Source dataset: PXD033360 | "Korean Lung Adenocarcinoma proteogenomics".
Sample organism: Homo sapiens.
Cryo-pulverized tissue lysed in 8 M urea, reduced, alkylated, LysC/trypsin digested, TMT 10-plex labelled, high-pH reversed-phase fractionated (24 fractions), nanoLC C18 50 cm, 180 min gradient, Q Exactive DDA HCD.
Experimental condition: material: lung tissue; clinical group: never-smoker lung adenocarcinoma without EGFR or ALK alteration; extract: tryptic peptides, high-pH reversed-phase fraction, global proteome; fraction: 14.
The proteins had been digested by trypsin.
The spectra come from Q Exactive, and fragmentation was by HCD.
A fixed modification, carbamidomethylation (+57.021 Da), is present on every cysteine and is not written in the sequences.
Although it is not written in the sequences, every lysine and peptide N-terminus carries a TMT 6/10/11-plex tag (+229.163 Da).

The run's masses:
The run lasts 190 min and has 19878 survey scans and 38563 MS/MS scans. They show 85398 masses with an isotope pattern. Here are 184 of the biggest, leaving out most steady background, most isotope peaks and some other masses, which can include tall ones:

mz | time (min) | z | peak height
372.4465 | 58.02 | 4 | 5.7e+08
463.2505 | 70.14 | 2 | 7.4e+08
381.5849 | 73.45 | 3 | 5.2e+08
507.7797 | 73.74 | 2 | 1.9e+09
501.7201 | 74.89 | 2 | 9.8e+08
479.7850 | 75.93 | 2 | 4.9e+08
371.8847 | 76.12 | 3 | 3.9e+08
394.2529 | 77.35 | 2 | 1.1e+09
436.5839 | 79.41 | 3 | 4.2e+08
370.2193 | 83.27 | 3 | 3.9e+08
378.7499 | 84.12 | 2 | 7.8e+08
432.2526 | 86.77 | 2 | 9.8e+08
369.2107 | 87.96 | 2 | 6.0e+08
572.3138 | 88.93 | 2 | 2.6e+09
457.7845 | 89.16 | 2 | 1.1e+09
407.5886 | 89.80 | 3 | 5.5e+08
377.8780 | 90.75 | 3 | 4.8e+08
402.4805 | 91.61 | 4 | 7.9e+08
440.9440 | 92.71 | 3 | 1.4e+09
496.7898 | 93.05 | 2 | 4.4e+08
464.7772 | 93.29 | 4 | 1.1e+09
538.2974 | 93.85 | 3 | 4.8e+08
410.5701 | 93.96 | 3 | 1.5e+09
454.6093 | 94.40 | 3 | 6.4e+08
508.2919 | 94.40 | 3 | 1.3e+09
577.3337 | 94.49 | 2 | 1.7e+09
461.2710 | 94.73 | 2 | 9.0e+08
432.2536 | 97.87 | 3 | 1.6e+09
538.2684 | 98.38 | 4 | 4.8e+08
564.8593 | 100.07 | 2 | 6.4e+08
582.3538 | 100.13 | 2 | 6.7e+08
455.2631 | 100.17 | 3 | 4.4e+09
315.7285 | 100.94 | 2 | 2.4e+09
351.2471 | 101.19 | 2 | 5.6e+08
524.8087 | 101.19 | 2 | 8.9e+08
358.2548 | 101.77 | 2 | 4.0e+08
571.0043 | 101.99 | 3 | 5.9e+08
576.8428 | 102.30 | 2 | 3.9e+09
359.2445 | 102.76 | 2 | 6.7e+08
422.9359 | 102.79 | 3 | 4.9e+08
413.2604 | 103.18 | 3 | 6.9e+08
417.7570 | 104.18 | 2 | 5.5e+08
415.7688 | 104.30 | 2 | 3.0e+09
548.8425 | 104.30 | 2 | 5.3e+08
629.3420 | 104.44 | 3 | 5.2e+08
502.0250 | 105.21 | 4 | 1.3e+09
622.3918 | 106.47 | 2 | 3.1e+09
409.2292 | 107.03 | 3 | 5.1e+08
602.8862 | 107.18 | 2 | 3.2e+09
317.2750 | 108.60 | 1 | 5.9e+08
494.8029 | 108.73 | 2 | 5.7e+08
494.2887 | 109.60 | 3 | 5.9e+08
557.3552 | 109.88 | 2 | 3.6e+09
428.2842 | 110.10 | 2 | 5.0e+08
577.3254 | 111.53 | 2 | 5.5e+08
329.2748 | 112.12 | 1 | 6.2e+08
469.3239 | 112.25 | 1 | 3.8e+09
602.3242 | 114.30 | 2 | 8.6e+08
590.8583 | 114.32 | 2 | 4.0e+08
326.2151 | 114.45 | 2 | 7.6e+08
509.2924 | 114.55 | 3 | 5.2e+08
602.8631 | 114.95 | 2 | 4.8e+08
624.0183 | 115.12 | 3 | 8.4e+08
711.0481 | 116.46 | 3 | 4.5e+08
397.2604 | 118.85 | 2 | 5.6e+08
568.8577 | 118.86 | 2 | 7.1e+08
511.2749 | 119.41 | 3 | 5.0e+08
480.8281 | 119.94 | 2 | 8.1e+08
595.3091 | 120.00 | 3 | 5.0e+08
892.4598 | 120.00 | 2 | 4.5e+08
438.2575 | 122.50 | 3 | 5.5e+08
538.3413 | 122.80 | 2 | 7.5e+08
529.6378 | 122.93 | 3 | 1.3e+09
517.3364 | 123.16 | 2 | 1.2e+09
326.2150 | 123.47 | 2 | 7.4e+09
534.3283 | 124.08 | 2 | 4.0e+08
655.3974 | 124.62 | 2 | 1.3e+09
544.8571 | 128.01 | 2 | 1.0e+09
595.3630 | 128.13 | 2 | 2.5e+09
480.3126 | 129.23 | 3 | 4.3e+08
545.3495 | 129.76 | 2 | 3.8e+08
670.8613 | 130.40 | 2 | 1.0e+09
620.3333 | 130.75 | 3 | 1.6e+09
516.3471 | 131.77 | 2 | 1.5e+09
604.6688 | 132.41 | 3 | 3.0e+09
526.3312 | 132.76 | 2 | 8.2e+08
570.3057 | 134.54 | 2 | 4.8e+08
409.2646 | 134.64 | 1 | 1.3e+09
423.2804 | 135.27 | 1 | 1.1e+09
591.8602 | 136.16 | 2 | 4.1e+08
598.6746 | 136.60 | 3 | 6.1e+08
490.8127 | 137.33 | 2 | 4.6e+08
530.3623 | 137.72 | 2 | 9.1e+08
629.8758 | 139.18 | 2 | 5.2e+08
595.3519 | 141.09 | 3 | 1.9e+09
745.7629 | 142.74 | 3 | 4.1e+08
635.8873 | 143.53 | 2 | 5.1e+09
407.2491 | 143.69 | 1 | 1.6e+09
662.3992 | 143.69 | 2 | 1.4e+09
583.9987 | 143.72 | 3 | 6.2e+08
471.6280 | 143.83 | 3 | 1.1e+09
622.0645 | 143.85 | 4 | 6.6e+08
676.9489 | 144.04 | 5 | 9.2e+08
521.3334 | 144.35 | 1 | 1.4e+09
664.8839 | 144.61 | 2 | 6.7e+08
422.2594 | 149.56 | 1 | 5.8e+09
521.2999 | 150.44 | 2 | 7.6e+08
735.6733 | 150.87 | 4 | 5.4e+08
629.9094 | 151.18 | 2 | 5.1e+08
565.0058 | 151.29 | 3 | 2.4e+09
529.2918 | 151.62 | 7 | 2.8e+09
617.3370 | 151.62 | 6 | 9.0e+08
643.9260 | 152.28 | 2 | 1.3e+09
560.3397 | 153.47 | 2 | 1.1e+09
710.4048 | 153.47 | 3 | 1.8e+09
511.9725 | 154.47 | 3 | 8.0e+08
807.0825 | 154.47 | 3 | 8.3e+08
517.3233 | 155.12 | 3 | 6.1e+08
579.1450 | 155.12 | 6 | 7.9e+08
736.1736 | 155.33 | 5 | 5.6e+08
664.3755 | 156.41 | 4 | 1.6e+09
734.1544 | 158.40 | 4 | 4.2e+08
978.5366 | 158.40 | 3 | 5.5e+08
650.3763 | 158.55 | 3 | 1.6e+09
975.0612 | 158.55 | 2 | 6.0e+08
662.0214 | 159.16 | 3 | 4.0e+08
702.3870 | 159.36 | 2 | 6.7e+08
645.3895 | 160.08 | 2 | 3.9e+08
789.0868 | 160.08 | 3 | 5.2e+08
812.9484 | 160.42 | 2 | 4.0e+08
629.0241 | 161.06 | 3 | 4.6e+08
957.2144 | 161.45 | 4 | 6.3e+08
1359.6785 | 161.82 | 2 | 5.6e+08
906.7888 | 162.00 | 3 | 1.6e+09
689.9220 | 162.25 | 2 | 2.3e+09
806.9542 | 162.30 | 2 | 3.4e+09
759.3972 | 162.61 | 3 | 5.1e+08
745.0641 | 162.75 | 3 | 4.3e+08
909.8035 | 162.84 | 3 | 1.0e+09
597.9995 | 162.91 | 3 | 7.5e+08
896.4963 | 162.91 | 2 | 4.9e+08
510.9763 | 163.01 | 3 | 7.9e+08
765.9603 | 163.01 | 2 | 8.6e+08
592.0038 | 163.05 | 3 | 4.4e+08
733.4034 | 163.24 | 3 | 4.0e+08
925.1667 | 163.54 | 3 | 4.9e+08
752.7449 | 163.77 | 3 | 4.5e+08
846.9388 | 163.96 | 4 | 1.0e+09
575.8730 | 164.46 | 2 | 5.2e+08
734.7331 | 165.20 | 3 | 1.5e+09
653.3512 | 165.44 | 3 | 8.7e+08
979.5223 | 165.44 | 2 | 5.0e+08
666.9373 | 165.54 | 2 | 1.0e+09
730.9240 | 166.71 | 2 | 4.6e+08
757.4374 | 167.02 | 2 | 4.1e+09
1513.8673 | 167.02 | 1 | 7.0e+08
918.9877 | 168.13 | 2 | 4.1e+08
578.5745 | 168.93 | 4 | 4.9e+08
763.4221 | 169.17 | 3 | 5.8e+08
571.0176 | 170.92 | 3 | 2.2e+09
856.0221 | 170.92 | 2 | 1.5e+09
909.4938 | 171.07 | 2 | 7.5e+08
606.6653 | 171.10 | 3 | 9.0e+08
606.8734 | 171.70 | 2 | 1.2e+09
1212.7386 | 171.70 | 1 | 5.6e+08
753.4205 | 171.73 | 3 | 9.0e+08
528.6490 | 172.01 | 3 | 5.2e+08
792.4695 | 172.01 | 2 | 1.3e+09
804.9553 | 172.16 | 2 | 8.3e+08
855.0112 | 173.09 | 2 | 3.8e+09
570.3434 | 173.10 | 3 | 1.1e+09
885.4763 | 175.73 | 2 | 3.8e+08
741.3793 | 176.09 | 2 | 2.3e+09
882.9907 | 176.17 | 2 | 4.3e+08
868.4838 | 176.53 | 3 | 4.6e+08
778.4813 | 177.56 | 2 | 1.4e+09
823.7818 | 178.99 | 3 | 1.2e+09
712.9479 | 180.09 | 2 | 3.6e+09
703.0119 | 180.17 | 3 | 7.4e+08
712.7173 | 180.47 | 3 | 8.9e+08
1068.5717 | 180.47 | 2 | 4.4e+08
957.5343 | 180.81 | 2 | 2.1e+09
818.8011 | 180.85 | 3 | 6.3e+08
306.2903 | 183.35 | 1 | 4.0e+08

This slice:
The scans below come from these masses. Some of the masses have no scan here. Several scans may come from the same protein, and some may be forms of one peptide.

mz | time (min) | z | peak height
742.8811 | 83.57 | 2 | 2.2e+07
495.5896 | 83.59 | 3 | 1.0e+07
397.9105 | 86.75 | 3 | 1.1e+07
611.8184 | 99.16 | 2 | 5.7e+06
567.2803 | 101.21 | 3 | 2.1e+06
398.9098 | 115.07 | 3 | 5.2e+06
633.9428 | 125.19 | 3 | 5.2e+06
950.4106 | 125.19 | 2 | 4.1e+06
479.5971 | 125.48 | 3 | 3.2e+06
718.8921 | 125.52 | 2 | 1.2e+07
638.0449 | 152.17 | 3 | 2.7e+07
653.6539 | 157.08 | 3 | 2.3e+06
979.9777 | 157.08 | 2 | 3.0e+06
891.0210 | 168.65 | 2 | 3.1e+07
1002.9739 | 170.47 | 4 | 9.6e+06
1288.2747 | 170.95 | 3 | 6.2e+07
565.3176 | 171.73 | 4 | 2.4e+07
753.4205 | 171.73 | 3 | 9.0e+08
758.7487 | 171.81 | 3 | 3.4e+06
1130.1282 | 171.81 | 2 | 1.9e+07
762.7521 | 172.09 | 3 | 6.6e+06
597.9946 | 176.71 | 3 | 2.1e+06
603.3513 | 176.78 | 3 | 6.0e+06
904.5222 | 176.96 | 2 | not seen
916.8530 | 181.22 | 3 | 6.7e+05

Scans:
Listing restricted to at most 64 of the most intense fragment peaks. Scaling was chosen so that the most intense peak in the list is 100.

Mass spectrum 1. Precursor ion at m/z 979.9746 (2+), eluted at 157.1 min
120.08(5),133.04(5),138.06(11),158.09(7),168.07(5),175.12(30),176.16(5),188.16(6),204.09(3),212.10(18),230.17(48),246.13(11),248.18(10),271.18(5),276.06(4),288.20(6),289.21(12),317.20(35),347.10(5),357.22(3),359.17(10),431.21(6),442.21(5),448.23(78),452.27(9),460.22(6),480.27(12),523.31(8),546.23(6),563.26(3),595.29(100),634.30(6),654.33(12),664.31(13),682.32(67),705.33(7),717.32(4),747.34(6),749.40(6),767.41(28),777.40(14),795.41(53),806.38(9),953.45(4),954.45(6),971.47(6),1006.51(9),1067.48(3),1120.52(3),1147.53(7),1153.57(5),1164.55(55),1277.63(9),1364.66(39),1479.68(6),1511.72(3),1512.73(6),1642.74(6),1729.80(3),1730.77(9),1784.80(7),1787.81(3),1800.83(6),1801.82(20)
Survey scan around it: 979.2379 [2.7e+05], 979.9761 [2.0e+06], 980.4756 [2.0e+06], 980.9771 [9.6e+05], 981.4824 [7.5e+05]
Peptide call: SYDSLPNFTAADCLR [0.99]
Protein: Protein FAM91A1 (FAM91A1, Q658Y4)
Annotation: b3 at 595.29 | y3 at 448.23 | b4 at 682.32 | y10 at 1164.55 | b5 at 795.41 | intact tag at 230.17 | y12 at 1364.66 | b1 at 317.20 | y1 at 175.12 | a5 at 767.41 | PN internal at 212.10 | b5-H2O at 777.40 | b4-H2O at 664.31 | a4 at 654.33 | b2 at 480.27 | a1 at 289.21 | PNF internal at 359.17 | y7 at 806.38 | y11 at 1277.63 | b7 at 1006.51 | a2 at 452.27 | y10-NH3 at 1147.53 | y6 at 705.33 | y1-NH3 at 158.09 | y13 at 1479.68 | PNFT internal at 460.22 | y3-NH3 at 431.21 | y4-NH3 at 546.23 | precursor-NH3++ at 971.47 | y2 at 288.20 | y14 at 1642.74 | y5 at 634.30 | y2-NH3 at 271.18 | b8 at 1153.57 | imm F at 120.08 | ADC internal at 347.10 | imm C(cam) at 133.04 | y8 at 953.45 | DC internal at 276.06 | b12 at 1511.72 | y4 at 563.26

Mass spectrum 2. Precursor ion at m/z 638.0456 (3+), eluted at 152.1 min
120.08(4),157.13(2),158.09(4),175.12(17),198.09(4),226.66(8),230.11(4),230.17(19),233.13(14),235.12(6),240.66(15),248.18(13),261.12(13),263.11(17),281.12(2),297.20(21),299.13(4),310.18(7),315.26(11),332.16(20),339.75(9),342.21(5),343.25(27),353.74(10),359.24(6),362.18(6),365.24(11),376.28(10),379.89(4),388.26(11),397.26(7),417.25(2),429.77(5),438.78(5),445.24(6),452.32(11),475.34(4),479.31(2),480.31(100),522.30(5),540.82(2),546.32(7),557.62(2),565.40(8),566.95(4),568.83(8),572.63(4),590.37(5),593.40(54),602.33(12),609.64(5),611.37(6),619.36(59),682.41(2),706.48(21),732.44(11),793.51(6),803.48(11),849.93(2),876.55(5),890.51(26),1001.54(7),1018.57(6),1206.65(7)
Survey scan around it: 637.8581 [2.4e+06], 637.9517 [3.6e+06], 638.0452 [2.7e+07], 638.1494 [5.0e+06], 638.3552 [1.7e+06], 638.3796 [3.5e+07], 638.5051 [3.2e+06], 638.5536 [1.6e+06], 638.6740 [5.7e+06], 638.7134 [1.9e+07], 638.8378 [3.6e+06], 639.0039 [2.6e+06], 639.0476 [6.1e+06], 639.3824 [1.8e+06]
Peptide call: IHLISTQSAIPYALR [0.99]
Protein: Fibrinogen gamma chain (FGG, P02679)
Annotation: b2 at 480.31 | y5 at 619.36 | b3 at 593.40 | b1 at 343.25 | y8 at 890.51 | b4 at 706.48 | b3++ at 297.20 | PYA internal at 332.16 | intact tag at 230.17 | y1 at 175.12 | b2++ at 240.66 | PY-CO internal at 233.13 | PY internal at 261.12 | y5-NH3 at 602.33 | b5-H2O++ at 388.26 | y6 at 732.44 | a2 at 452.32 | y7 at 803.48 | a1 at 315.26 | b4++ at 353.74 | a3 at 565.40 | y9-NH3 at 1001.54 | b5++ at 397.26 | y5++ at 310.18 | y11 at 1206.65 | b8-H2O++ at 546.32 | y9 at 1018.57 | b5 at 793.51 | y3 at 359.24 | AIPY internal at 445.24 | b6-H2O++ at 438.78 | y4 at 522.30 | y3-NH3 at 342.21 | b6-H2O at 876.55 | y1-NH3 at 158.09 | TQ internal at 230.11

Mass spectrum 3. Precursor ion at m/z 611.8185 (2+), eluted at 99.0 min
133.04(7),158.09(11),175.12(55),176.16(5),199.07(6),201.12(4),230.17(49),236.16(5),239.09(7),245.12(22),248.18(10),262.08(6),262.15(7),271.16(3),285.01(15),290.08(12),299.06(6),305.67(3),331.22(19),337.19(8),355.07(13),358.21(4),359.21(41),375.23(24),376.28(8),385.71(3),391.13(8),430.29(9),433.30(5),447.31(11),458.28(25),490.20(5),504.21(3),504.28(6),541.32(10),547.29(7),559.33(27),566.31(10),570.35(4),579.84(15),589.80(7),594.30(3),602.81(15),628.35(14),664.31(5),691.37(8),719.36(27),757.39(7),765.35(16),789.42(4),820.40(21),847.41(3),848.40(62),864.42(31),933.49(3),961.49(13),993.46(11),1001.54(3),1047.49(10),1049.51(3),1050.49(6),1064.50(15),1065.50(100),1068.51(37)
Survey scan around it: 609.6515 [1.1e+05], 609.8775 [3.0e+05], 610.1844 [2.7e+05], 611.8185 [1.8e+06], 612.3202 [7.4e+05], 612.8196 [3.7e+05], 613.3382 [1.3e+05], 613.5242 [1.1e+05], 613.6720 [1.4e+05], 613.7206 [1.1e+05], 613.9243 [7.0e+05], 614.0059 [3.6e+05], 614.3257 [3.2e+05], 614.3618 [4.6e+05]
Peptide call: EVTCEISR [0.99]
Protein: Tapasin-related protein (TAPBPL, Q9BX59)
Annotation: b5 at 848.40 | y1 at 175.12 | intact tag at 230.17 | b1 at 359.21 | y7 at 864.42 | b4 at 719.36 | b3 at 559.33 | b2 at 458.28 | y3 at 375.23 | y2-NH3 at 245.12 | a5 at 820.40 | a1 at 331.22 | y6 at 765.35 | precursor-H2O++ at 602.81 | b6 at 961.49 | CE internal at 290.08 | y1-NH3 at 158.09 | b3-H2O at 541.32 | a2 at 430.29 | TCE internal at 391.13 | a4 at 691.37 | imm C(cam) at 133.04 | y2 at 262.15 | y4 at 504.28 | TC internal at 262.08 | VTCE internal at 490.20 | y5 at 664.31 | VT internal at 201.12 | y3-NH3 at 358.21 | TCEI internal at 504.21 | a6 at 933.49

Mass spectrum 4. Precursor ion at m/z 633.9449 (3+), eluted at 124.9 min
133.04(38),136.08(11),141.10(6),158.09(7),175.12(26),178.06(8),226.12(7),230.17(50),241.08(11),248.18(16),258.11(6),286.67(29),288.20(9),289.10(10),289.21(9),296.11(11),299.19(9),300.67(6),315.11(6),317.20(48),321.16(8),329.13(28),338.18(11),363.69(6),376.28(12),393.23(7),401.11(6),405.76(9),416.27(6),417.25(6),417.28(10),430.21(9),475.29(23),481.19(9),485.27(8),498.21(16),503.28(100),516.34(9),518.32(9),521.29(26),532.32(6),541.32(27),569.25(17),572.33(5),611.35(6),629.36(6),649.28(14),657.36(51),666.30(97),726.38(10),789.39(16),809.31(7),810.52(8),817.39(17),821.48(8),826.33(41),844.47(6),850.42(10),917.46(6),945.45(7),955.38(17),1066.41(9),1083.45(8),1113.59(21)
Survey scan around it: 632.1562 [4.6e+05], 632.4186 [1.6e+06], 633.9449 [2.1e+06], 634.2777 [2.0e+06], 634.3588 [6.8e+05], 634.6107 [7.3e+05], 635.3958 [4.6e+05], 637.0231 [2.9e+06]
Peptide call: SWPGCQECPACYR [0.99]
Protein: Laminin subunit gamma-1 (LAMC1, P11047)
Annotation: b2 at 503.28 | y5 at 666.30 | b4 at 657.36 | intact tag at 230.17 | b1 at 317.20 | y6 at 826.33 | imm C(cam) at 133.04 | CPA internal at 329.13 | y1 at 175.12 | a2 at 475.29 | b5 at 817.39 | y7 at 955.38 | y4 at 569.25 | a5 at 789.39 | y3 at 498.21 | y5-NH3 at 649.28 | y2 at 338.18 | imm Y at 136.08 | CQ internal at 289.10 | a1 at 289.21 | y8-NH3 at 1066.41 | y3-NH3 at 481.19 | y2-NH3 at 321.16 | b2-H2O at 485.27 | b6 at 945.45 | y1-NH3 at 158.09 | y6-NH3 at 809.31 | QE internal at 258.11 | a4 at 629.36 | PGC internal at 315.11 | a6 at 917.46

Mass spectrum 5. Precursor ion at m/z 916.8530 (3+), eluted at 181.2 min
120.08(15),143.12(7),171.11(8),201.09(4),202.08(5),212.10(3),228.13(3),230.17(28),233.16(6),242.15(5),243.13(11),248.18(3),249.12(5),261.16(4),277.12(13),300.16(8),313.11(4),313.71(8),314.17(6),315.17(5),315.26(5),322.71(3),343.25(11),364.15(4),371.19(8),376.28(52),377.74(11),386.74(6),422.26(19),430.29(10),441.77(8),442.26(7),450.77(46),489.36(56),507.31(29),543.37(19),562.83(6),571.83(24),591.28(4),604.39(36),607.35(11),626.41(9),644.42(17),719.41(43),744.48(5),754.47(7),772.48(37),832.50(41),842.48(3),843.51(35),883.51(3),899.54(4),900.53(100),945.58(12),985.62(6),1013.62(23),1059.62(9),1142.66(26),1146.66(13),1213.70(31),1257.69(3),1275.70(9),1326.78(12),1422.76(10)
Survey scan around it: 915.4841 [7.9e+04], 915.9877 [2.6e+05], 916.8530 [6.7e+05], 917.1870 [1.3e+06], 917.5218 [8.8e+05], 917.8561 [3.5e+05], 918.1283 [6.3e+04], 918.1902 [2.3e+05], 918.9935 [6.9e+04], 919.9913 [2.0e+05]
Peptide call: ISLTQAGLEALFESNLLDDLK [0.99]
Protein: 26S proteasome non-ATPase regulatory subunit 5 (PSMD5, Q16401)
Annotation: b7 at 900.53 | y2 at 489.36 | y1 at 376.28 | y4 at 719.41 | y5 at 832.50 | b5 at 772.48 | y3 at 604.39 | b6 at 843.51 | b10 at 1213.70 | intact tag at 230.17 | b9 at 1142.66 | b8 at 1013.62 | b3 at 543.37 | b4 at 644.42 | imm F at 120.08 | y8 at 1146.66 | FE internal at 277.12 | b11 at 1326.78 | y6 at 945.58 | b1 at 343.25 | LE internal at 243.13 | b2 at 430.29 | y10 at 1422.76 | y9 at 1275.70 | b4-H2O at 626.41 | y7 at 1059.62 | GLE internal at 300.16 | AGLE internal at 371.19 | GL internal at 171.11 | GL-CO internal at 143.12 | b5-H2O at 754.47 | LEA internal at 314.17 | LF-CO internal at 233.16 | a8 at 985.62 | a5 at 744.48 | SNL internal at 315.17 | FE-CO internal at 249.12 | SN internal at 202.08 | a1 at 315.26 | AGL internal at 242.15 | LF internal at 261.16 | EA internal at 201.09 | FES internal at 364.15 | b7-NH3 at 883.51 | y9-H2O at 1257.69 | NL internal at 228.13

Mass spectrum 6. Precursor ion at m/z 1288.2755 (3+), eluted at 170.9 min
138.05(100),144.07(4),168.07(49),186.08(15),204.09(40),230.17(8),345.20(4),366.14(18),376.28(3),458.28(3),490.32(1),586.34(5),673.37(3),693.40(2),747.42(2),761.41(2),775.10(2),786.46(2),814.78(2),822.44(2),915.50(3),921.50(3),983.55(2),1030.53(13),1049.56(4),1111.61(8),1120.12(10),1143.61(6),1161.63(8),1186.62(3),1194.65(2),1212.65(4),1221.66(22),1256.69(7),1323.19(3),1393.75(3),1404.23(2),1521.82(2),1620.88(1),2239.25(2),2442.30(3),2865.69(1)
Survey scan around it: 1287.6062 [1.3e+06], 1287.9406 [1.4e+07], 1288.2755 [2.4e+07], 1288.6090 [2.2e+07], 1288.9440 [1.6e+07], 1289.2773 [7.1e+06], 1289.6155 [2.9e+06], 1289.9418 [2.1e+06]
Peptide call: DLQSLEDILHQVEN(HexNAc4Hex5)K picked at isotope +1 [0.90]
Protein: Fibrinogen gamma chain (FGG, P02679)
Annotation: oxonium HexNAc fragment at 138.05 | oxonium HexNAc-2H2O at 168.07 | oxonium HexNAc at 204.09 | Y1++ at 1221.66 | oxonium HexHexNAc at 366.14 | oxonium HexNAc-H2O at 186.08 | b7 at 1030.53 | Y0++ at 1120.12 | intact tag at 230.17 | b9 at 1256.69 | b8 at 1143.61 | b3 at 586.34 | b1 at 345.20 | oxonium HexNAc fragment at 144.07 | b6 at 915.50 | b10 at 1393.75 | b4 at 673.37 | Y2++ at 1323.19 | y1 at 376.28 | Y1 at 2442.30 | b2 at 458.28 | b5 at 786.46 | y6 at 983.55 | b11 at 1521.82 | Y1+++ at 814.78 | Y3++ at 1404.23 | Y0 at 2239.25 | b11++ at 761.41 | y2 at 490.32 | b12 at 1620.88

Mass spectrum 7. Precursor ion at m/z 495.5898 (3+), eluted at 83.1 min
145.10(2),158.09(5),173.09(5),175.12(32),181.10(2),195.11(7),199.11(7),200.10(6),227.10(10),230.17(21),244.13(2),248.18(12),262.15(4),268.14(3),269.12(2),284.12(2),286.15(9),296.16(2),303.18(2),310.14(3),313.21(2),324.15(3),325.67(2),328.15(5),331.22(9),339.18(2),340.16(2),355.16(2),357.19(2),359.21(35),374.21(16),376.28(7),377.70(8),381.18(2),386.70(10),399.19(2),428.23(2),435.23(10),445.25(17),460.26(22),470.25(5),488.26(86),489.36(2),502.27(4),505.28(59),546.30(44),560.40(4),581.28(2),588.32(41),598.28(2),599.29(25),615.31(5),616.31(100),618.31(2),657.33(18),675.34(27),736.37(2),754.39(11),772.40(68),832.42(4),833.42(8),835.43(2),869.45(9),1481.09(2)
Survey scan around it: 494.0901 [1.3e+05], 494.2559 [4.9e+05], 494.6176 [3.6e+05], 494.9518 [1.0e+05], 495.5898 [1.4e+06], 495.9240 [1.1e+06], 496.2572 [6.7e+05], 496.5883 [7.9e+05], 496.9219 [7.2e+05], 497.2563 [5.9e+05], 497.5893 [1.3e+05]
Peptide call: EEQPPETAAQR [0.99]
Protein: ERO1-like protein alpha (ERO1A, Q96HE7)
Annotation: b3 at 616.31 | b2 at 488.26 | y7 at 772.40 | y5 at 546.30 | a3 at 588.32 | b1 at 359.21 | y1 at 175.12 | y6 at 675.34 | b3-NH3 at 599.29 | a2 at 460.26 | intact tag at 230.17 | y6-H2O at 657.33 | y4 at 445.25 | y3 at 374.21 | y7-H2O at 754.39 | PE internal at 227.10 | y8++ at 435.23 | y7++ at 386.70 | y8 at 869.45 | a1 at 331.22 | y2-NH3 at 286.15 | y7-H2O++ at 377.70 | PP internal at 195.11 | PE-CO internal at 199.11 | AQ internal at 200.10 | y1-NH3 at 158.09 | PET internal at 328.15 | b2-H2O at 470.25 | TA internal at 173.09 | PPE internal at 324.15 | PET-H2O internal at 310.14 | y2 at 303.18 | y3-NH3 at 357.19 | TAA internal at 244.13 | TA-CO internal at 145.10 | y4-NH3 at 428.23 | EQP internal at 355.16 | PETA internal at 399.19 | PETAAQ internal at 598.28

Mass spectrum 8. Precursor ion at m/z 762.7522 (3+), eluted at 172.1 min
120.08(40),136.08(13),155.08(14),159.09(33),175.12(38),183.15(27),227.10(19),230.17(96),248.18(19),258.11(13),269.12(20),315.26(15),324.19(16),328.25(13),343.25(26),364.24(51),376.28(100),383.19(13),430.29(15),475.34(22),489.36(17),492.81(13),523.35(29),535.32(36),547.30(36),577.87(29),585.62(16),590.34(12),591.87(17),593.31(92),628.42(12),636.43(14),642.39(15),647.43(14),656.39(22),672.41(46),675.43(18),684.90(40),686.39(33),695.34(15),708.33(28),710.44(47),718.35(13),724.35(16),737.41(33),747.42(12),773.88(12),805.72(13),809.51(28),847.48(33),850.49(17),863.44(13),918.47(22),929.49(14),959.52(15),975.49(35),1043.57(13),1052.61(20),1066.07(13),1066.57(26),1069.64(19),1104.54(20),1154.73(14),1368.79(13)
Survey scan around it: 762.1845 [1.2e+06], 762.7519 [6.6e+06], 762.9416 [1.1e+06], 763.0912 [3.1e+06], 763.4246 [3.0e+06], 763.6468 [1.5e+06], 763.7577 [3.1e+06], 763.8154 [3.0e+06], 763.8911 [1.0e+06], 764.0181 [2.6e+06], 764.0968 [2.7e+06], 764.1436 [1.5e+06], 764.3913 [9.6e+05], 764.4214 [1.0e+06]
Peptide call: LIRDVWGIEGPIDAAFT(fo)R [0.85]
Protein: Vitronectin (VTN, P04004)
Annotation: intact tag at 230.17 | y5 at 593.31 | b4++ at 364.24 | b4-NH3 at 710.44 | imm F at 120.08 | b10++ at 684.90 | y1 at 175.12 | b7++ at 535.32 | y9 at 975.49 | b13++ at 847.48 | imm W at 159.09 | b5-NH3 at 809.51 | y6 at 708.33 | b1 at 343.25 | y8 at 918.47 | b9++ at 656.39 | b7-NH3 at 1052.61 | y10 at 1104.54 | b7 at 1069.64 | b8++ at 591.87 | a1 at 315.26 | GP internal at 155.08 | b10 at 1368.79 | DAA internal at 258.11 | GPID internal at 383.19

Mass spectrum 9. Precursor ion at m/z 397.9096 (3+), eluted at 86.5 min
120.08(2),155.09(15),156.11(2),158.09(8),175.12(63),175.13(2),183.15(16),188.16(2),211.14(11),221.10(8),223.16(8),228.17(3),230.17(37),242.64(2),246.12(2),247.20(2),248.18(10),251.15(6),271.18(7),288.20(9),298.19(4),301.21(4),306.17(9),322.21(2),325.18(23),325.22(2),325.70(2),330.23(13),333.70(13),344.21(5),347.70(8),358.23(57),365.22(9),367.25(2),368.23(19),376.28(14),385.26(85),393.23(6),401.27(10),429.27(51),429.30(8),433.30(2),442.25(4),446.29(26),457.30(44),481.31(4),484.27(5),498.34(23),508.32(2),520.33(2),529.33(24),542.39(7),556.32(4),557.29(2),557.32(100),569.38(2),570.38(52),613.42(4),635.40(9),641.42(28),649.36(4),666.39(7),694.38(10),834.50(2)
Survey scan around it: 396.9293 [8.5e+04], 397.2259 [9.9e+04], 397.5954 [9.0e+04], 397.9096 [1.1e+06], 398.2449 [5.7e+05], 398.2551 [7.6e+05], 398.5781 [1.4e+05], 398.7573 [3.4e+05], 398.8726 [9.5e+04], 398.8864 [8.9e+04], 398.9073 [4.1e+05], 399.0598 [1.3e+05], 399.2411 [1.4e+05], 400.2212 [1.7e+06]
Peptide call: QAQHLPLR [0.99]
Protein: Ubiquitin-like modifier-activating enzyme 7 (UBA7, P41226)
Annotation: b3 at 557.32 | y3 at 385.26 | y1 at 175.12 | b1 at 358.23 | b2 at 429.27 | intact tag at 230.17 | a3 at 529.33 | y4 at 498.34 | y3-NH3 at 368.23 | LP-CO internal at 183.15 | a1 at 330.23 | LP internal at 211.14 | b4 at 694.38 | a2 at 401.27 | y5 at 635.40 | y2 at 288.20 | b4++ at 347.70 | y1-NH3 at 158.09 | HL-CO internal at 223.16 | y2-NH3 at 271.18 | a4 at 666.39 | HL internal at 251.15 | y4-NH3 at 481.31 | y3-H2O at 367.25 | y7 at 834.50

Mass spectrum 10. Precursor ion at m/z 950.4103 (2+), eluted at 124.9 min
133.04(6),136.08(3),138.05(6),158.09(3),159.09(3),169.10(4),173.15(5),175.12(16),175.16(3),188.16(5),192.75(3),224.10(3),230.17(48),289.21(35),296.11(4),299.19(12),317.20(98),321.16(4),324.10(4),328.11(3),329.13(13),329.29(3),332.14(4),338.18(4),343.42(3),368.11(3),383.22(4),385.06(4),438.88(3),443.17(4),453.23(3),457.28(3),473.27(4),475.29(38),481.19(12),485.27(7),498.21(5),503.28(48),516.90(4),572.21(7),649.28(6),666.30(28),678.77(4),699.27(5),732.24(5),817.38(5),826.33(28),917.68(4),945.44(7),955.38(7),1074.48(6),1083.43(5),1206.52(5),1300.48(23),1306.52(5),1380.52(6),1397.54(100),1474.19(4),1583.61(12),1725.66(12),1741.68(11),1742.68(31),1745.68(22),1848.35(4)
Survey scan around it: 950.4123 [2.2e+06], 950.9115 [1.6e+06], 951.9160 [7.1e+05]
The same neutral mass as scan 4, in a different charge state and at about the same time. The peaks in common include that scan's b5, b6, y1, y2, y3, y5, y6 and y7.
Peptide call: SWPGCQECPACYR [0.99]
Protein: Laminin subunit gamma-1 (LAMC1, P11047)
Annotation: y11 at 1397.54 | b1 at 317.20 | intact tag at 230.17 | b2 at 503.28 | a2 at 475.29 | a1 at 289.21 | y6 at 826.33 | y5 at 666.30 | y10 at 1300.48 | y1 at 175.12 | CPA internal at 329.13 | y3-NH3 at 481.19 | y12 at 1583.61 | b6 at 945.44 | y7 at 955.38 | PGCQE internal at 572.21 | b2-H2O at 485.27 | y11-NH3 at 1380.52 | y5-NH3 at 649.28 | b7 at 1074.48 | imm C(cam) at 133.04 | b5 at 817.38 | y3 at 498.21 | PGCQEC internal at 732.24 | y8 at 1083.43 | y11++ at 699.27 | y2-NH3 at 321.16 | CY-CO internal at 296.11 | PGCQ internal at 443.17 | PA internal at 169.10 | CY internal at 324.10 | y2 at 338.18 | imm W at 159.09 | imm Y at 136.08 | y1-NH3 at 158.09

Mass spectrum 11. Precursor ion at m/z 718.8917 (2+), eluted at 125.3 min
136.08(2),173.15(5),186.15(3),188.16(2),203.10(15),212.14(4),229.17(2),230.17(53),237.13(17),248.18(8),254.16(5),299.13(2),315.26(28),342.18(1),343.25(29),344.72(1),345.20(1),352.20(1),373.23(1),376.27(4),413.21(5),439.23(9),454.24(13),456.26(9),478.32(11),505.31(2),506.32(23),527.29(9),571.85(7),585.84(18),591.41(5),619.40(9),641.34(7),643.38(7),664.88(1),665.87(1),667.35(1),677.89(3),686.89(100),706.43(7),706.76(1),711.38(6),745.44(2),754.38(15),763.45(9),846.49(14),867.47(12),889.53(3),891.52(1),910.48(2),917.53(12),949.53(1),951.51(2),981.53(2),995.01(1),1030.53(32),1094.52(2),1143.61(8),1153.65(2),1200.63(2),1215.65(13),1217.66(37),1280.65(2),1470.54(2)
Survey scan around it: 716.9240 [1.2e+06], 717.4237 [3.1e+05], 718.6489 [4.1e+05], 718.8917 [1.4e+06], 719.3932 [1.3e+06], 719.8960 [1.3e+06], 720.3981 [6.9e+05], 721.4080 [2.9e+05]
Peptide call: IYISGM(ox)APRPS [0.99]
Protein: Vitronectin (VTN, P04004)
Annotation: precursor-CH4SO++ at 686.89 | intact tag at 230.17 | b9-NH3 at 1217.66 | y10-CH4SO at 1030.53 | b1 at 343.25 | a1 at 315.26 | b2 at 506.32 | y8-CH4SO at 754.38 | y2 at 203.10 | b6-CH4SO at 846.49 | b7-CH4SO at 917.53 | y9-CH4SO at 867.47 | a2 at 478.32 | b5 at 763.45 | b3 at 619.40 | y4-NH3 at 439.23 | y5 at 527.29 | y4 at 456.26 | b4 at 706.43 | a3 at 591.41 | b5-H2O at 745.44 | y10 at 1094.52 | imm Y at 136.08 | b6 at 910.48 | b7 at 981.53 | y7-CH4SO at 667.35 | y3-NH3 at 342.18

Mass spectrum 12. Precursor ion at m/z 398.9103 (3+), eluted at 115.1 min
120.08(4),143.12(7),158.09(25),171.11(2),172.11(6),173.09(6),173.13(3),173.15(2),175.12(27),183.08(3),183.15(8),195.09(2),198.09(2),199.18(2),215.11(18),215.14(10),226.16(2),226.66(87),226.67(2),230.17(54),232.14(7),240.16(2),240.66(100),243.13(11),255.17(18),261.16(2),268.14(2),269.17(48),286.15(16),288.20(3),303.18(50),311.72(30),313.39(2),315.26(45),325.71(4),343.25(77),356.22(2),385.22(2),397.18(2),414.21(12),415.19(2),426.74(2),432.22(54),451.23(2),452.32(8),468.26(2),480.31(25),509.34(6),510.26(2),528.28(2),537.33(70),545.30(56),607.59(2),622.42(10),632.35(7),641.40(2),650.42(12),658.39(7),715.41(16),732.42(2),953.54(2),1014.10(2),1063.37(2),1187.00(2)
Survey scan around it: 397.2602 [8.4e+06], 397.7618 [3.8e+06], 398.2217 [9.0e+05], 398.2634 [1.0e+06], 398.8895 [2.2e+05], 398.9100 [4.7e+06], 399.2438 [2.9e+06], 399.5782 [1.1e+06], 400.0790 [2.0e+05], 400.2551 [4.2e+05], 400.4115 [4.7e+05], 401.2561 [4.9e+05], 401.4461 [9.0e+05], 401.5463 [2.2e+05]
Peptide call: IHGLLEAGR [0.99]
Protein: Spectrin beta chain, non-erythrocytic 2 (SPTBN2, O15020)
Annotation: b2++ at 240.66 | b1 at 343.25 | b3 at 537.33 | y5 at 545.30 | y4 at 432.22 | intact tag at 230.17 | y3 at 303.18 | b3++ at 269.17 | a1 at 315.26 | y1 at 175.12 | b2 at 480.31 | y1-NH3 at 158.09 | y2-NH3 at 215.11 | y3-NH3 at 286.15 | y7 at 715.41 | y4-H2O at 414.21 | b4 at 650.42 | LE internal at 243.13 | a4 at 622.42 | LE-CO internal at 215.14 | a2 at 452.32 | y2 at 232.14 | GL-CO internal at 143.12 | y6 at 658.39 | a3 at 509.34 | b4++ at 325.71 | y8++ at 426.74 | y5-NH3 at 528.28 | HG internal at 195.09 | y4-NH3 at 415.19 | GL internal at 171.11 | LLE internal at 356.22

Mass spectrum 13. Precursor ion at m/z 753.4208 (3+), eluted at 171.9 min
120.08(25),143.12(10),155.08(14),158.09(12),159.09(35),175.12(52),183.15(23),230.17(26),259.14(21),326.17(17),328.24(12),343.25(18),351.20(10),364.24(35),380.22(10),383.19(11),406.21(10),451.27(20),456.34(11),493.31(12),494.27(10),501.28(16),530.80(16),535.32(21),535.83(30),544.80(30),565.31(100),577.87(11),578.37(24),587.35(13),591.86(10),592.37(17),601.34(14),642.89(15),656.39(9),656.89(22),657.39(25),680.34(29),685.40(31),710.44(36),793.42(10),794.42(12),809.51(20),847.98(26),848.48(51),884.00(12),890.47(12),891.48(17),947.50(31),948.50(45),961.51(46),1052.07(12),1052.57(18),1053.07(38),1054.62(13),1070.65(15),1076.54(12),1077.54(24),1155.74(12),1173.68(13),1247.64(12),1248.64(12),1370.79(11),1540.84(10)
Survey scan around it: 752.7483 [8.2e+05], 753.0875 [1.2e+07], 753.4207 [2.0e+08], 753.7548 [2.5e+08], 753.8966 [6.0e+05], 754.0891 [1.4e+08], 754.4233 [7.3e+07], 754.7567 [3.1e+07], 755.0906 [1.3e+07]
Compared with scan 8, this peptide measures about 27.99 Da lighter. Recurring here: that scan's b1, b4++, b7++, b8++, b9++ and y1. Moved by the same mass: that scan's y5 to 565.31, y6 to 680.34, y8 to 890.47, y9 to 947.50, y10 to 1076.54.
Peptide call: LIRDVWGIEGPIDAAFTR [0.99]
Protein: Vitronectin (VTN, P04004)
Annotation: y5 at 565.31 | y1 at 175.12 | b4-NH3 at 710.44 | b4++ at 364.24 | imm W at 159.09 | y9 at 947.50 | y6 at 680.34 | intact tag at 230.17 | imm F at 120.08 | y2-NH3 at 259.14 | b7++ at 535.32 | b5-NH3 at 809.51 | b1 at 343.25 | PID internal at 326.17 | y10 at 1076.54 | y1-NH3 at 158.09 | y8 at 890.47 | GPID internal at 383.19 | b2 at 456.34 | b8++ at 591.86 | y4 at 494.27 | y3-NH3 at 406.21 | y7 at 793.42 | b9++ at 656.39

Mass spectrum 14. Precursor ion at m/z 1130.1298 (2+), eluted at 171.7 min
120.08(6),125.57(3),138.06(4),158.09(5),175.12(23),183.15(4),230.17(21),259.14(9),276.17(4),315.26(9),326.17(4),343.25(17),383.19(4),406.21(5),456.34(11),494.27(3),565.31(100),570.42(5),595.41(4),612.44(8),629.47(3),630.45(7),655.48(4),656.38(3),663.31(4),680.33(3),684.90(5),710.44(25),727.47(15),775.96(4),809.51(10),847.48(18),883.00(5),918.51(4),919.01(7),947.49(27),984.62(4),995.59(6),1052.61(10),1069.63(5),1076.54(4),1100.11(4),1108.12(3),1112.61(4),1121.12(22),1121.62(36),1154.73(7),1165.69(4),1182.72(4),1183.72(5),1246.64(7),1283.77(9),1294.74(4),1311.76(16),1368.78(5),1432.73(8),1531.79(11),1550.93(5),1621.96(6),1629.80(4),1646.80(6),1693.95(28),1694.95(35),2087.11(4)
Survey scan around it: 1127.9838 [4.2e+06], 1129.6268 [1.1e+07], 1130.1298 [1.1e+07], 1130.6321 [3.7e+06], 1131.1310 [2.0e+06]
Peptide call: LIRDVWGIEGPIDAAFTR picked at isotope +1 [0.99]
Protein: Vitronectin (VTN, P04004)
Annotation: y5 at 565.31 | precursor-NH3++ isotope at 1121.62 | b13 isotope at 1694.95 | b13 at 1693.95 | y9 at 947.49 | b4-NH3 at 710.44 | y1 at 175.12 | precursor-NH3++ at 1121.12 | intact tag at 230.17 | b13++ at 847.48 | b1 at 343.25 | b9 at 1311.76 | b4 at 727.47 | b2 at 456.34 | y14 at 1531.79 | b5-NH3 at 809.51 | b7-NH3 at 1052.61 | y2-NH3 at 259.14 | a1 at 315.26 | a9 at 1283.77 | b3 at 612.44 | y13 at 1432.73 | y12 at 1246.64 | b15++ isotope at 919.01 | a8 at 1154.73 | imm F at 120.08 | b6-NH3 at 995.59 | y15 at 1646.80 | y3-NH3 at 406.21 | b10++ at 684.90 | b14++ at 883.00 | b7 at 1069.63 | b10 at 1368.78 | y1-NH3 at 158.09 | b8 isotope at 1183.72 | b8 at 1182.72 | y15-NH3 at 1629.80 | b9-NH3 at 1294.74 | y2 at 276.17 | y10 at 1076.54 | y6-NH3 at 663.31 | PID internal at 326.17 | GPID internal at 383.19 | b3-NH3 at 595.41 | b8-NH3 at 1165.69 | b15++ at 918.51 | b9++ at 656.38 | y4 at 494.27 | y6 at 680.33

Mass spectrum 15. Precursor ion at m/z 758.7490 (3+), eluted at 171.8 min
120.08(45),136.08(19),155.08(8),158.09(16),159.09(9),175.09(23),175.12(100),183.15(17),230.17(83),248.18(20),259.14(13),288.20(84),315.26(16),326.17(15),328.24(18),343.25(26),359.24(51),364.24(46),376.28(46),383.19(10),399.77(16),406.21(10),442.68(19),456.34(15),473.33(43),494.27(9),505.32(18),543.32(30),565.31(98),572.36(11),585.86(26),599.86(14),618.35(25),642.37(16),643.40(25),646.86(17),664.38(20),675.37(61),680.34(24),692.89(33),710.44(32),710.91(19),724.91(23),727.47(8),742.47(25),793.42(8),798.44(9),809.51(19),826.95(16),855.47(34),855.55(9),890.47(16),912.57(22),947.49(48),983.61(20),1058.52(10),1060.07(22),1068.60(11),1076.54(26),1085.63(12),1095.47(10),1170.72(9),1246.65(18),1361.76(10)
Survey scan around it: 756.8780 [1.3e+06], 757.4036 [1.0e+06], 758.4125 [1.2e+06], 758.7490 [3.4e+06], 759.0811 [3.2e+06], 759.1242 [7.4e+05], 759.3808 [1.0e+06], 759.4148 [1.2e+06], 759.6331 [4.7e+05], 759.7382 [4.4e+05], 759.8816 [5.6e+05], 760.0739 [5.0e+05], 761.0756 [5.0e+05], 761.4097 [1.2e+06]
Compared with scan 13, the neutral mass is about 15.98 Da heavier. Shared peaks include scan 13's y1, y4, y5, y6, y7, y8, y9 and y10. Moved by the same mass, divided by the ion's charge: that scan's b7++ to 543.32, b8++ to 599.86, b9++ to 664.38.
Peptide call: LIRDVW(ox)GIEGPIDAAFTR [0.75]
Protein: Vitronectin (VTN, P04004), if the peptide is right
Annotation: y1 at 175.12 | y5 at 565.31 | intact tag at 230.17 | y9 at 947.49 | b4++ at 364.24 | imm F at 120.08 | b13++ at 855.47 | b10++ at 692.89 | b4-NH3 at 710.44 | b7++ at 543.32 | y10 at 1076.54 | b1 at 343.25 | y6 at 680.34 | b9++ at 664.38 | b5-NH3 at 809.51 | y12 at 1246.65 | a1 at 315.26 | y8 at 890.47 | y1-NH3 at 158.09 | b2 at 456.34 | PID internal at 326.17 | b8++ at 599.86 | y2-NH3 at 259.14 | b7 at 1085.63 | b7-NH3 at 1068.60 | y3-NH3 at 406.21 | GPID internal at 383.19 | y10-H2O at 1058.52 | imm W at 159.09 | y4 at 494.27 | GP internal at 155.08 | b4 at 727.47 | y7 at 793.42

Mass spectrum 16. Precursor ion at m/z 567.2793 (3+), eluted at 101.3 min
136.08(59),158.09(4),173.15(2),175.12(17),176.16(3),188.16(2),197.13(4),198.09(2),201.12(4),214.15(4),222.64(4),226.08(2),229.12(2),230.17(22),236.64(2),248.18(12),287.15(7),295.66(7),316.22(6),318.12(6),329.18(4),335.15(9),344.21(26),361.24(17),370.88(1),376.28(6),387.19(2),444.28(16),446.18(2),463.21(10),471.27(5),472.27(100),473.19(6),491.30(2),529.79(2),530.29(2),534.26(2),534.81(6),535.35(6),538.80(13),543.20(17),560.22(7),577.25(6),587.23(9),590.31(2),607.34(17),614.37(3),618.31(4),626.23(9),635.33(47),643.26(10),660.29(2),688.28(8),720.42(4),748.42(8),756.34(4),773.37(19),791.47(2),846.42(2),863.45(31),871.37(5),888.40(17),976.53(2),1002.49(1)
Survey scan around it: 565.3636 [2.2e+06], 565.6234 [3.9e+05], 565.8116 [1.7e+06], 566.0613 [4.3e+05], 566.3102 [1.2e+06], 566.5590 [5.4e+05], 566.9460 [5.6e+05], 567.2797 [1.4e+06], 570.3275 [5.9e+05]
Peptide call: NQYIDLM(ox)NQCR [0.90]
Protein: Protein FAM91A1 (FAM91A1, Q658Y4)
Annotation: b2 at 472.27 | imm Y at 136.08 | b3 at 635.33 | b5 at 863.45 | b1 at 344.21 | intact tag at 230.17 | y6-CH4SO at 773.37 | a3 at 607.34 | y7-CH4SO at 888.40 | y1 at 175.12 | a2 at 444.28 | y3 at 463.21 | y2 at 335.15 | b4 at 748.42 | y4-NH3 at 560.22 | y4 at 577.25 | a1 at 316.22 | y2-NH3 at 318.12 | y1-NH3 at 158.09 | a4 at 720.42 | b3-NH3 at 618.31 | ID-CO internal at 201.12 | y5-CH4SO at 660.29 | y3-NH3 at 446.18 | ID internal at 229.12 | b6 at 976.53 | b5-NH3 at 846.42

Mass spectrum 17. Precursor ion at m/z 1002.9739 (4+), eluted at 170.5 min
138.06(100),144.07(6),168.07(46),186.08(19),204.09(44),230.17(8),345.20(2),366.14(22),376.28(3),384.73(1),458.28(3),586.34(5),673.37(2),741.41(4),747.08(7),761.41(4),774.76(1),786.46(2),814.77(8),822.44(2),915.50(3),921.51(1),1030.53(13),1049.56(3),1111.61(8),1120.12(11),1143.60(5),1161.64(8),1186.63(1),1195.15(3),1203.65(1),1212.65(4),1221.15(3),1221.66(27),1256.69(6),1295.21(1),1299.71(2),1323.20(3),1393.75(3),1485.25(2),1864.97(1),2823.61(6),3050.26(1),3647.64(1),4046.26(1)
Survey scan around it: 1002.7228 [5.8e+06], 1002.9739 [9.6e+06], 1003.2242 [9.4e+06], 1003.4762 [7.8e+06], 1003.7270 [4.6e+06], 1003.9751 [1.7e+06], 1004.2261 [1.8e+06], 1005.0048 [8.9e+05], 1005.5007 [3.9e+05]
Peptide call: DLQSLEDILHQVENK plus an N-glycan near 1769 Da; its composition is open, taking the precursor as the M+1 isotope peak [0.90]
Protein: Fibrinogen gamma chain (FGG, P02679)
Annotation: oxonium HexNAc fragment at 138.06 | oxonium HexNAc-2H2O at 168.07 | oxonium HexNAc at 204.09 | Y1++ at 1221.66 | oxonium HexHexNAc at 366.14 | oxonium HexNAc-H2O at 186.08 | b7 at 1030.53 | Y0++ at 1120.12 | Y1+++ at 814.77 | intact tag at 230.17 | Y0+++ at 747.08 | oxonium HexNAc fragment at 144.07 | b9 at 1256.69 | b3 at 586.34 | b8 at 1143.60 | b11++ at 761.41 | Y2++ at 1323.20 | b6 at 915.50 | y1 at 376.28 | b10 at 1393.75 | b2 at 458.28 | Y4++ at 1485.25 | b5 at 786.46 | b4 at 673.37 | b1 at 345.20

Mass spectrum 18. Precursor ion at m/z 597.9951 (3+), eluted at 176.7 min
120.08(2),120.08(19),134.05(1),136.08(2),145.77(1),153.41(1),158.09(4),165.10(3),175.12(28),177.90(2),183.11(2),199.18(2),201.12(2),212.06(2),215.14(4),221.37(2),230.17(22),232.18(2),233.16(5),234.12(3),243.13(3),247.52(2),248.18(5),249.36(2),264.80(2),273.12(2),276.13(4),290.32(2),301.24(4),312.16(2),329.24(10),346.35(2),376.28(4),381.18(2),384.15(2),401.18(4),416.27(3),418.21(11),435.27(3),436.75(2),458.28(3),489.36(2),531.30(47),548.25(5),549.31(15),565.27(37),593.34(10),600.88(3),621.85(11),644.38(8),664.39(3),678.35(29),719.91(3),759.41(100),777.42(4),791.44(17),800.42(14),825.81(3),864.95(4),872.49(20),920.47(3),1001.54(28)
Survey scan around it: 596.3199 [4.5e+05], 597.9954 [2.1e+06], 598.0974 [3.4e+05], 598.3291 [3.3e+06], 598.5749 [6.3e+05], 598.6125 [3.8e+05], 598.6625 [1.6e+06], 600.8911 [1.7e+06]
Peptide call: VSDLDLELLFQDR [0.99]
Protein: tRNA (guanosine(18)-2'-O)-methyltransferase TARBP1 (TARBP1, Q13395)
Annotation: b5 at 759.41 | b3 at 531.30 | y4 at 565.27 | y5 at 678.35 | y1 at 175.12 | b7 at 1001.54 | intact tag at 230.17 | b6 at 872.49 | imm F at 120.08 | y6 at 791.44 | y3 at 418.21 | b1 at 329.24 | b4 at 644.38 | y4-NH3 at 548.25 | a1 at 301.24 | y3-NH3 at 401.18 | LE-CO internal at 215.14 | y1-NH3 at 158.09 | FQ internal at 276.13 | b2 at 416.27 | LE internal at 243.13 | y2-NH3 at 273.12

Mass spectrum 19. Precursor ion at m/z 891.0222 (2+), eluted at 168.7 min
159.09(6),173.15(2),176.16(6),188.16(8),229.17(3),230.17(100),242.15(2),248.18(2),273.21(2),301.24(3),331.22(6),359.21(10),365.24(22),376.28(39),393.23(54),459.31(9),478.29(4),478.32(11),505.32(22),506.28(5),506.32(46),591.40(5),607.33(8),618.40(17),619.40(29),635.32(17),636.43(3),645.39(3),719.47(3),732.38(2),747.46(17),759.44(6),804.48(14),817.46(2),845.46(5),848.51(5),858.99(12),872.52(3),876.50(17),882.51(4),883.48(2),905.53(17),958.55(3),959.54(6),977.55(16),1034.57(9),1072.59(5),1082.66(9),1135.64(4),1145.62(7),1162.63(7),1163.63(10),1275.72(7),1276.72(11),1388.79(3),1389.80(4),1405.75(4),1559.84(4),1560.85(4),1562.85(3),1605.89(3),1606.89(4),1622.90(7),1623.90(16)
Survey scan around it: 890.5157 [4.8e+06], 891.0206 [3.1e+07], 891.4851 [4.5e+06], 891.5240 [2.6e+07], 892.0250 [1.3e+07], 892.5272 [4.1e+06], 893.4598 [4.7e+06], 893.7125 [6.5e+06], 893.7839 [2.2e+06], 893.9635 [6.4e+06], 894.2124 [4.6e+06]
Peptide call: YLLQETWLEK [0.90]
Protein: ERO1-like protein alpha (ERO1A, Q96HE7)
Annotation: intact tag at 230.17 | b1 at 393.23 | b2 at 506.32 | y1 at 376.28 | b3 at 619.40 | y2 at 505.32 | a1 at 365.24 | b5 at 876.50 | b4 at 747.46 | y5 at 905.53 | y3 at 618.40 | b6 at 977.55 | y4 at 804.48 | b8 at 1276.72 | a2 at 478.32 | b7 at 1163.63 | y6 at 1034.57 | b7-H2O at 1145.62 | y7 at 1162.63 | y8 at 1275.72 | imm W at 159.09 | b6-H2O at 959.54 | a3 at 591.40 | a5 at 848.51 | b9 at 1405.75 | y9 isotope at 1389.80 | precursor-NH3++ at 882.51 | a7 at 1135.64 | y9 at 1388.79 | a4 at 719.47 | LQ internal at 242.15
Probably mixed in: EFEPLLNWM(ox)K, 2+, precursor 890.99. Ions: b2 at 506.28 | b3 at 635.32 | b4 at 732.38 | b5 at 845.46 | b6 at 958.55 | b7 at 1072.59

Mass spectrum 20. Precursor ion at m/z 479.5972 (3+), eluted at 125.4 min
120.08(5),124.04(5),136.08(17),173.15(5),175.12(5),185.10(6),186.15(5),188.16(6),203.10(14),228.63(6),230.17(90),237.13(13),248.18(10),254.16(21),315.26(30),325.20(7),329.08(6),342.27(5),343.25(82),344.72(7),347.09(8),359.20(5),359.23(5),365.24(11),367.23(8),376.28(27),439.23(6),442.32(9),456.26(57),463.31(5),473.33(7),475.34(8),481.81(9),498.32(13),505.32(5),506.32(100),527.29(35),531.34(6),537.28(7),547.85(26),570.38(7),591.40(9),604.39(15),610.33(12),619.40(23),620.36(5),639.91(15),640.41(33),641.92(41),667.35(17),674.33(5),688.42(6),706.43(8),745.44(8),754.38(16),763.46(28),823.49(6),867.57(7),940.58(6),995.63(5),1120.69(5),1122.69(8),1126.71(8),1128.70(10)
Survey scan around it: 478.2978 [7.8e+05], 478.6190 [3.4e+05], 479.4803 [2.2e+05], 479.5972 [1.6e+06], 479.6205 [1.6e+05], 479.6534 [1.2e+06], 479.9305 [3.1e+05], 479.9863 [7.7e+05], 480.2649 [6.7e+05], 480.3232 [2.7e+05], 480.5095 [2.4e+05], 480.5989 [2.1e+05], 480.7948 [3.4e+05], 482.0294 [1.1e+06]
The same neutral mass as scan 11, in a different charge state and at about the same time. Recurring here: scan 11's b1, b2, b3, b4, b5, y2, y4 and y5.
Peptide call: IYISGM(ox)APRPS [0.99]
Protein: Vitronectin (VTN, P04004)
Annotation: b2 at 506.32 | intact tag at 230.17 | b1 at 343.25 | y4 at 456.26 | y5 at 527.29 | a1 at 315.26 | b5 at 763.46 | b3 at 619.40 | PR internal at 254.16 | y7-CH4SO at 667.35 | imm Y at 136.08 | y8-CH4SO at 754.38 | y2 at 203.10 | y6-CH4SO at 610.33 | a3 at 591.40 | b5-H2O at 745.44 | b4 at 706.43 | APR internal at 325.20 | y4++ at 228.63 | b4-H2O at 688.42 | y4-NH3 at 439.23 | y3 at 359.20 | y6 at 674.33

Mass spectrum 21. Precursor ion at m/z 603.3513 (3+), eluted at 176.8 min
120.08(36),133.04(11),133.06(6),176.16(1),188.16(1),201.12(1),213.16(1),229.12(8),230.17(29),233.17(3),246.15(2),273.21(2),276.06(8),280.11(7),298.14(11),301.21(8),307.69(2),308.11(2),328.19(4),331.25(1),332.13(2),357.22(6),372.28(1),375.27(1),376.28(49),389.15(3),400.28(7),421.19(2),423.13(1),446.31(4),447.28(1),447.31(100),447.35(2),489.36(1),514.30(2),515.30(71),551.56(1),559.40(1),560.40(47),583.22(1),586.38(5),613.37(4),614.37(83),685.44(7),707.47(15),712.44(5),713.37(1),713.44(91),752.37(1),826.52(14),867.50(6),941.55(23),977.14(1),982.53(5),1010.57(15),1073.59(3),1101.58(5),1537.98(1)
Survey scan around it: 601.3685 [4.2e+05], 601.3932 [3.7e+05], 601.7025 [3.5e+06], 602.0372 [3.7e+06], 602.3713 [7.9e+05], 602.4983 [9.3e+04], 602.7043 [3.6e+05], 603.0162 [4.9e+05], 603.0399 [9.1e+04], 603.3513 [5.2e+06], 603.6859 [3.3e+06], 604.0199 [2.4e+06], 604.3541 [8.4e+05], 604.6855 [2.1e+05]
Peptide call: AVDVVLDCFLAK [0.99]
Protein: Tapasin-related protein (TAPBPL, Q9BX59)
Annotation: y2 at 447.31 | b5 at 713.44 | b4 at 614.37 | b3 at 515.30 | y1 at 376.28 | y3 at 560.40 | imm F at 120.08 | intact tag at 230.17 | b7 at 941.55 | y4 at 707.47 | b6 at 826.52 | imm C(cam) at 133.04 | LD internal at 229.12 | b1 at 301.21 | DC internal at 276.06 | CF-CO internal at 280.11 | a5 at 685.44 | b2 at 400.28 | y5 at 867.50 | a4 at 586.38 | y6 at 982.53 | b8 at 1101.58 | VLD internal at 328.19 | a8 at 1073.59 | LDC internal at 389.15 | CFL internal at 421.19 | a1 at 273.21 | CF internal at 308.11 | LD-CO internal at 201.12 | a2 at 372.28 | VL internal at 213.16 | DCF internal at 423.13

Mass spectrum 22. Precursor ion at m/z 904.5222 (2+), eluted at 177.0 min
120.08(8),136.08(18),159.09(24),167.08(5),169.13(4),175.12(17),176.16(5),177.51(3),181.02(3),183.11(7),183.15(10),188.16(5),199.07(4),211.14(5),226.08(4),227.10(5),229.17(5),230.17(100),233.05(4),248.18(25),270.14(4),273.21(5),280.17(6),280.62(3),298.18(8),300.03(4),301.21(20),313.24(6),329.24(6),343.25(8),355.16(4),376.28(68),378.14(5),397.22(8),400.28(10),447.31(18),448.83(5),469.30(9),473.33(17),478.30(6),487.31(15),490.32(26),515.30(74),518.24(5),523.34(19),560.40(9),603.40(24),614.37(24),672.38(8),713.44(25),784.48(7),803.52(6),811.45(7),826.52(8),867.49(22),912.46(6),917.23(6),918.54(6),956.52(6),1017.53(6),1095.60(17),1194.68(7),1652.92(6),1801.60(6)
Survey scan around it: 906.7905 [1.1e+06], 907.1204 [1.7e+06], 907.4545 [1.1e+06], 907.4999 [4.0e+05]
The same neutral mass as scan 21, in a different charge state and at about the same time. Recurring here: that scan's b3, b4, b5, b6, y1, y2, y3 and y5.
Peptide call: AVDVVLDCFLAK [0.99]
Protein: Tapasin-related protein (TAPBPL, Q9BX59)
Annotation: intact tag at 230.17 | b3 at 515.30 | y1 at 376.28 | b5 at 713.44 | b4 at 614.37 | y5 at 867.49 | b1 at 301.21 | y2 at 447.31 | y7 at 1095.60 | a3 at 487.31 | b2 at 400.28 | y3 at 560.40 | imm F at 120.08 | b6 at 826.52 | y8 at 1194.68 | a1 at 273.21

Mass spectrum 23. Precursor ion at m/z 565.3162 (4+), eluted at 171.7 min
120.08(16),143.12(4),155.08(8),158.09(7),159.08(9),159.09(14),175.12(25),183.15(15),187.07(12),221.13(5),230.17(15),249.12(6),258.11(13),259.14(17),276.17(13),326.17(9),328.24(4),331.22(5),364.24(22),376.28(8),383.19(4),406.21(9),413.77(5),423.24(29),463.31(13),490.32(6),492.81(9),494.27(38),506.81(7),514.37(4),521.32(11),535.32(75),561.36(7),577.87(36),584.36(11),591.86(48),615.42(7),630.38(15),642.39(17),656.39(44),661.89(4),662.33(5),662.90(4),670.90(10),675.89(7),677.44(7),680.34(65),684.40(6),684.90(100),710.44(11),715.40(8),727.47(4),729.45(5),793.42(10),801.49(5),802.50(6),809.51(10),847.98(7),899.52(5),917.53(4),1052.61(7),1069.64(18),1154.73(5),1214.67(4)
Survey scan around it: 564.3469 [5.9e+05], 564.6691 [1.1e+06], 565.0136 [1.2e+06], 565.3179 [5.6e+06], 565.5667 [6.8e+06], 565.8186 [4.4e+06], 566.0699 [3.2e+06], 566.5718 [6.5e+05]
The same neutral mass as scan 13, in a different charge state and at about the same time. Shared peaks include that scan's b4++, b7++, b8++, b9++, y1, y4, y6 and y7.
Peptide call: LIRDVWGIEGPIDAAFTR [0.99]
Protein: Vitronectin (VTN, P04004)
Annotation: b10++ at 684.90 | b7++ at 535.32 | y6 at 680.34 | b8++ at 591.86 | b9++ at 656.39 | y4 at 494.27 | y3 at 423.24 | y1 at 175.12 | b4++ at 364.24 | b7 at 1069.64 | y2-NH3 at 259.14 | imm F at 120.08 | intact tag at 230.17 | imm W at 159.09 | DAA internal at 258.11 | y2 at 276.17 | EG internal at 187.07 | b4-NH3 at 710.44 | y7 at 793.42 | b5-NH3 at 809.51 | y3-NH3 at 406.21 | EG-CO internal at 159.08 | PID internal at 326.17 | GP internal at 155.08 | y1-NH3 at 158.09 | b10-H2O++ at 675.89 | b6++ at 506.81 | b7-NH3 at 1052.61 | FT internal at 249.12 | FT-CO internal at 221.13 | b5++ at 413.77 | y6-H2O at 662.33 | GPID internal at 383.19 | b4 at 727.47

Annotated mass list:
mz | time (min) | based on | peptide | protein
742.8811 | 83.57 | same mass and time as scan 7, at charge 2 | EEQPPETAAQR | ERO1A
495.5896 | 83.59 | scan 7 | EEQPPETAAQR | ERO1A
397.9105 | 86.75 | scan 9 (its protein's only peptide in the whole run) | QAQHLPLR | UBA7 (rests on one peptide)
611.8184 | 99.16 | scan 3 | EVTCEISR | TAPBPL
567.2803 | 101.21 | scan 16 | NQYIDLM(ox)NQCR | FAM91A1
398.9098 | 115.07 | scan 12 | IHGLLEAGR | SPTBN2
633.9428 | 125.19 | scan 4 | SWPGCQECPACYR | LAMC1
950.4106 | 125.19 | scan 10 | SWPGCQECPACYR | LAMC1
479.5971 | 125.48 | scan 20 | IYISGM(ox)APRPS | VTN
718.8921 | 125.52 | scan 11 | IYISGM(ox)APRPS | VTN
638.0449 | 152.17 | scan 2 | IHLISTQSAIPYALR | FGG
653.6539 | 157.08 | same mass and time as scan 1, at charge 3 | SYDSLPNFTAADCLR | FAM91A1
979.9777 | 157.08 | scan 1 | SYDSLPNFTAADCLR | FAM91A1
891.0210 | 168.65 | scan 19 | YLLQETWLEK | ERO1A
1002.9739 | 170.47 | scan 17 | DLQSLEDILHQVENK carrying about 1769 Da of N-glycan of unsettled composition, taking the precursor as the M+1 isotope peak | FGG
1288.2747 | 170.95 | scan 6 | DLQSLEDILHQVEN(HexNAc4Hex5)K picked at isotope +1 | FGG
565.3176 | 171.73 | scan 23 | LIRDVWGIEGPIDAAFTR | VTN
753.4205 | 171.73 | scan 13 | LIRDVWGIEGPIDAAFTR | VTN
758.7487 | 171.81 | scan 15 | LIRDVW(ox)GIEGPIDAAFTR (uncertain) | VTN, if the peptide is right
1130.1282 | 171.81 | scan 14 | LIRDVWGIEGPIDAAFTR picked at isotope +1 | VTN
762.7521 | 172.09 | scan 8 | LIRDVWGIEGPIDAAFT(fo)R | VTN
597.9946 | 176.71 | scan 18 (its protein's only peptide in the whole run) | VSDLDLELLFQDR | TARBP1 (rests on one peptide)
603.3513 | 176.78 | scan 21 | AVDVVLDCFLAK | TAPBPL
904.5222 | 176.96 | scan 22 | AVDVVLDCFLAK | TAPBPL
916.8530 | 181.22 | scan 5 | ISLTQAGLEALFESNLLDDLK | PSMD5

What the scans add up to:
- Scans 1 and 16: 2 peptides of Protein FAM91A1 (FAM91A1, Q658Y4). These scans cover residues 111-125 and 132-142 of its 838 residues.
- Scans 2, 6 and 17: 2 peptides of Fibrinogen gamma chain (FGG, P02679). These scans cover residues 65-79 and 259-273 of its 453 residues.
- Scans 3, 21 and 22: 2 peptides of Tapasin-related protein (TAPBPL, Q9BX59). These scans cover residues 32-43 and 119-126 of its 468 residues.
- Scans 7 and 19: 2 peptides of ERO1-like protein alpha (ERO1A, Q96HE7). These scans cover residues 24-34 and 266-275 of its 468 residues.
- Scans 8, 11, 13, 14, 20 and 23: 2 peptides of Vitronectin (VTN, P04004). These scans cover residues 195-212 and 354-364 of its 478 residues. Scan 15 may belong here too.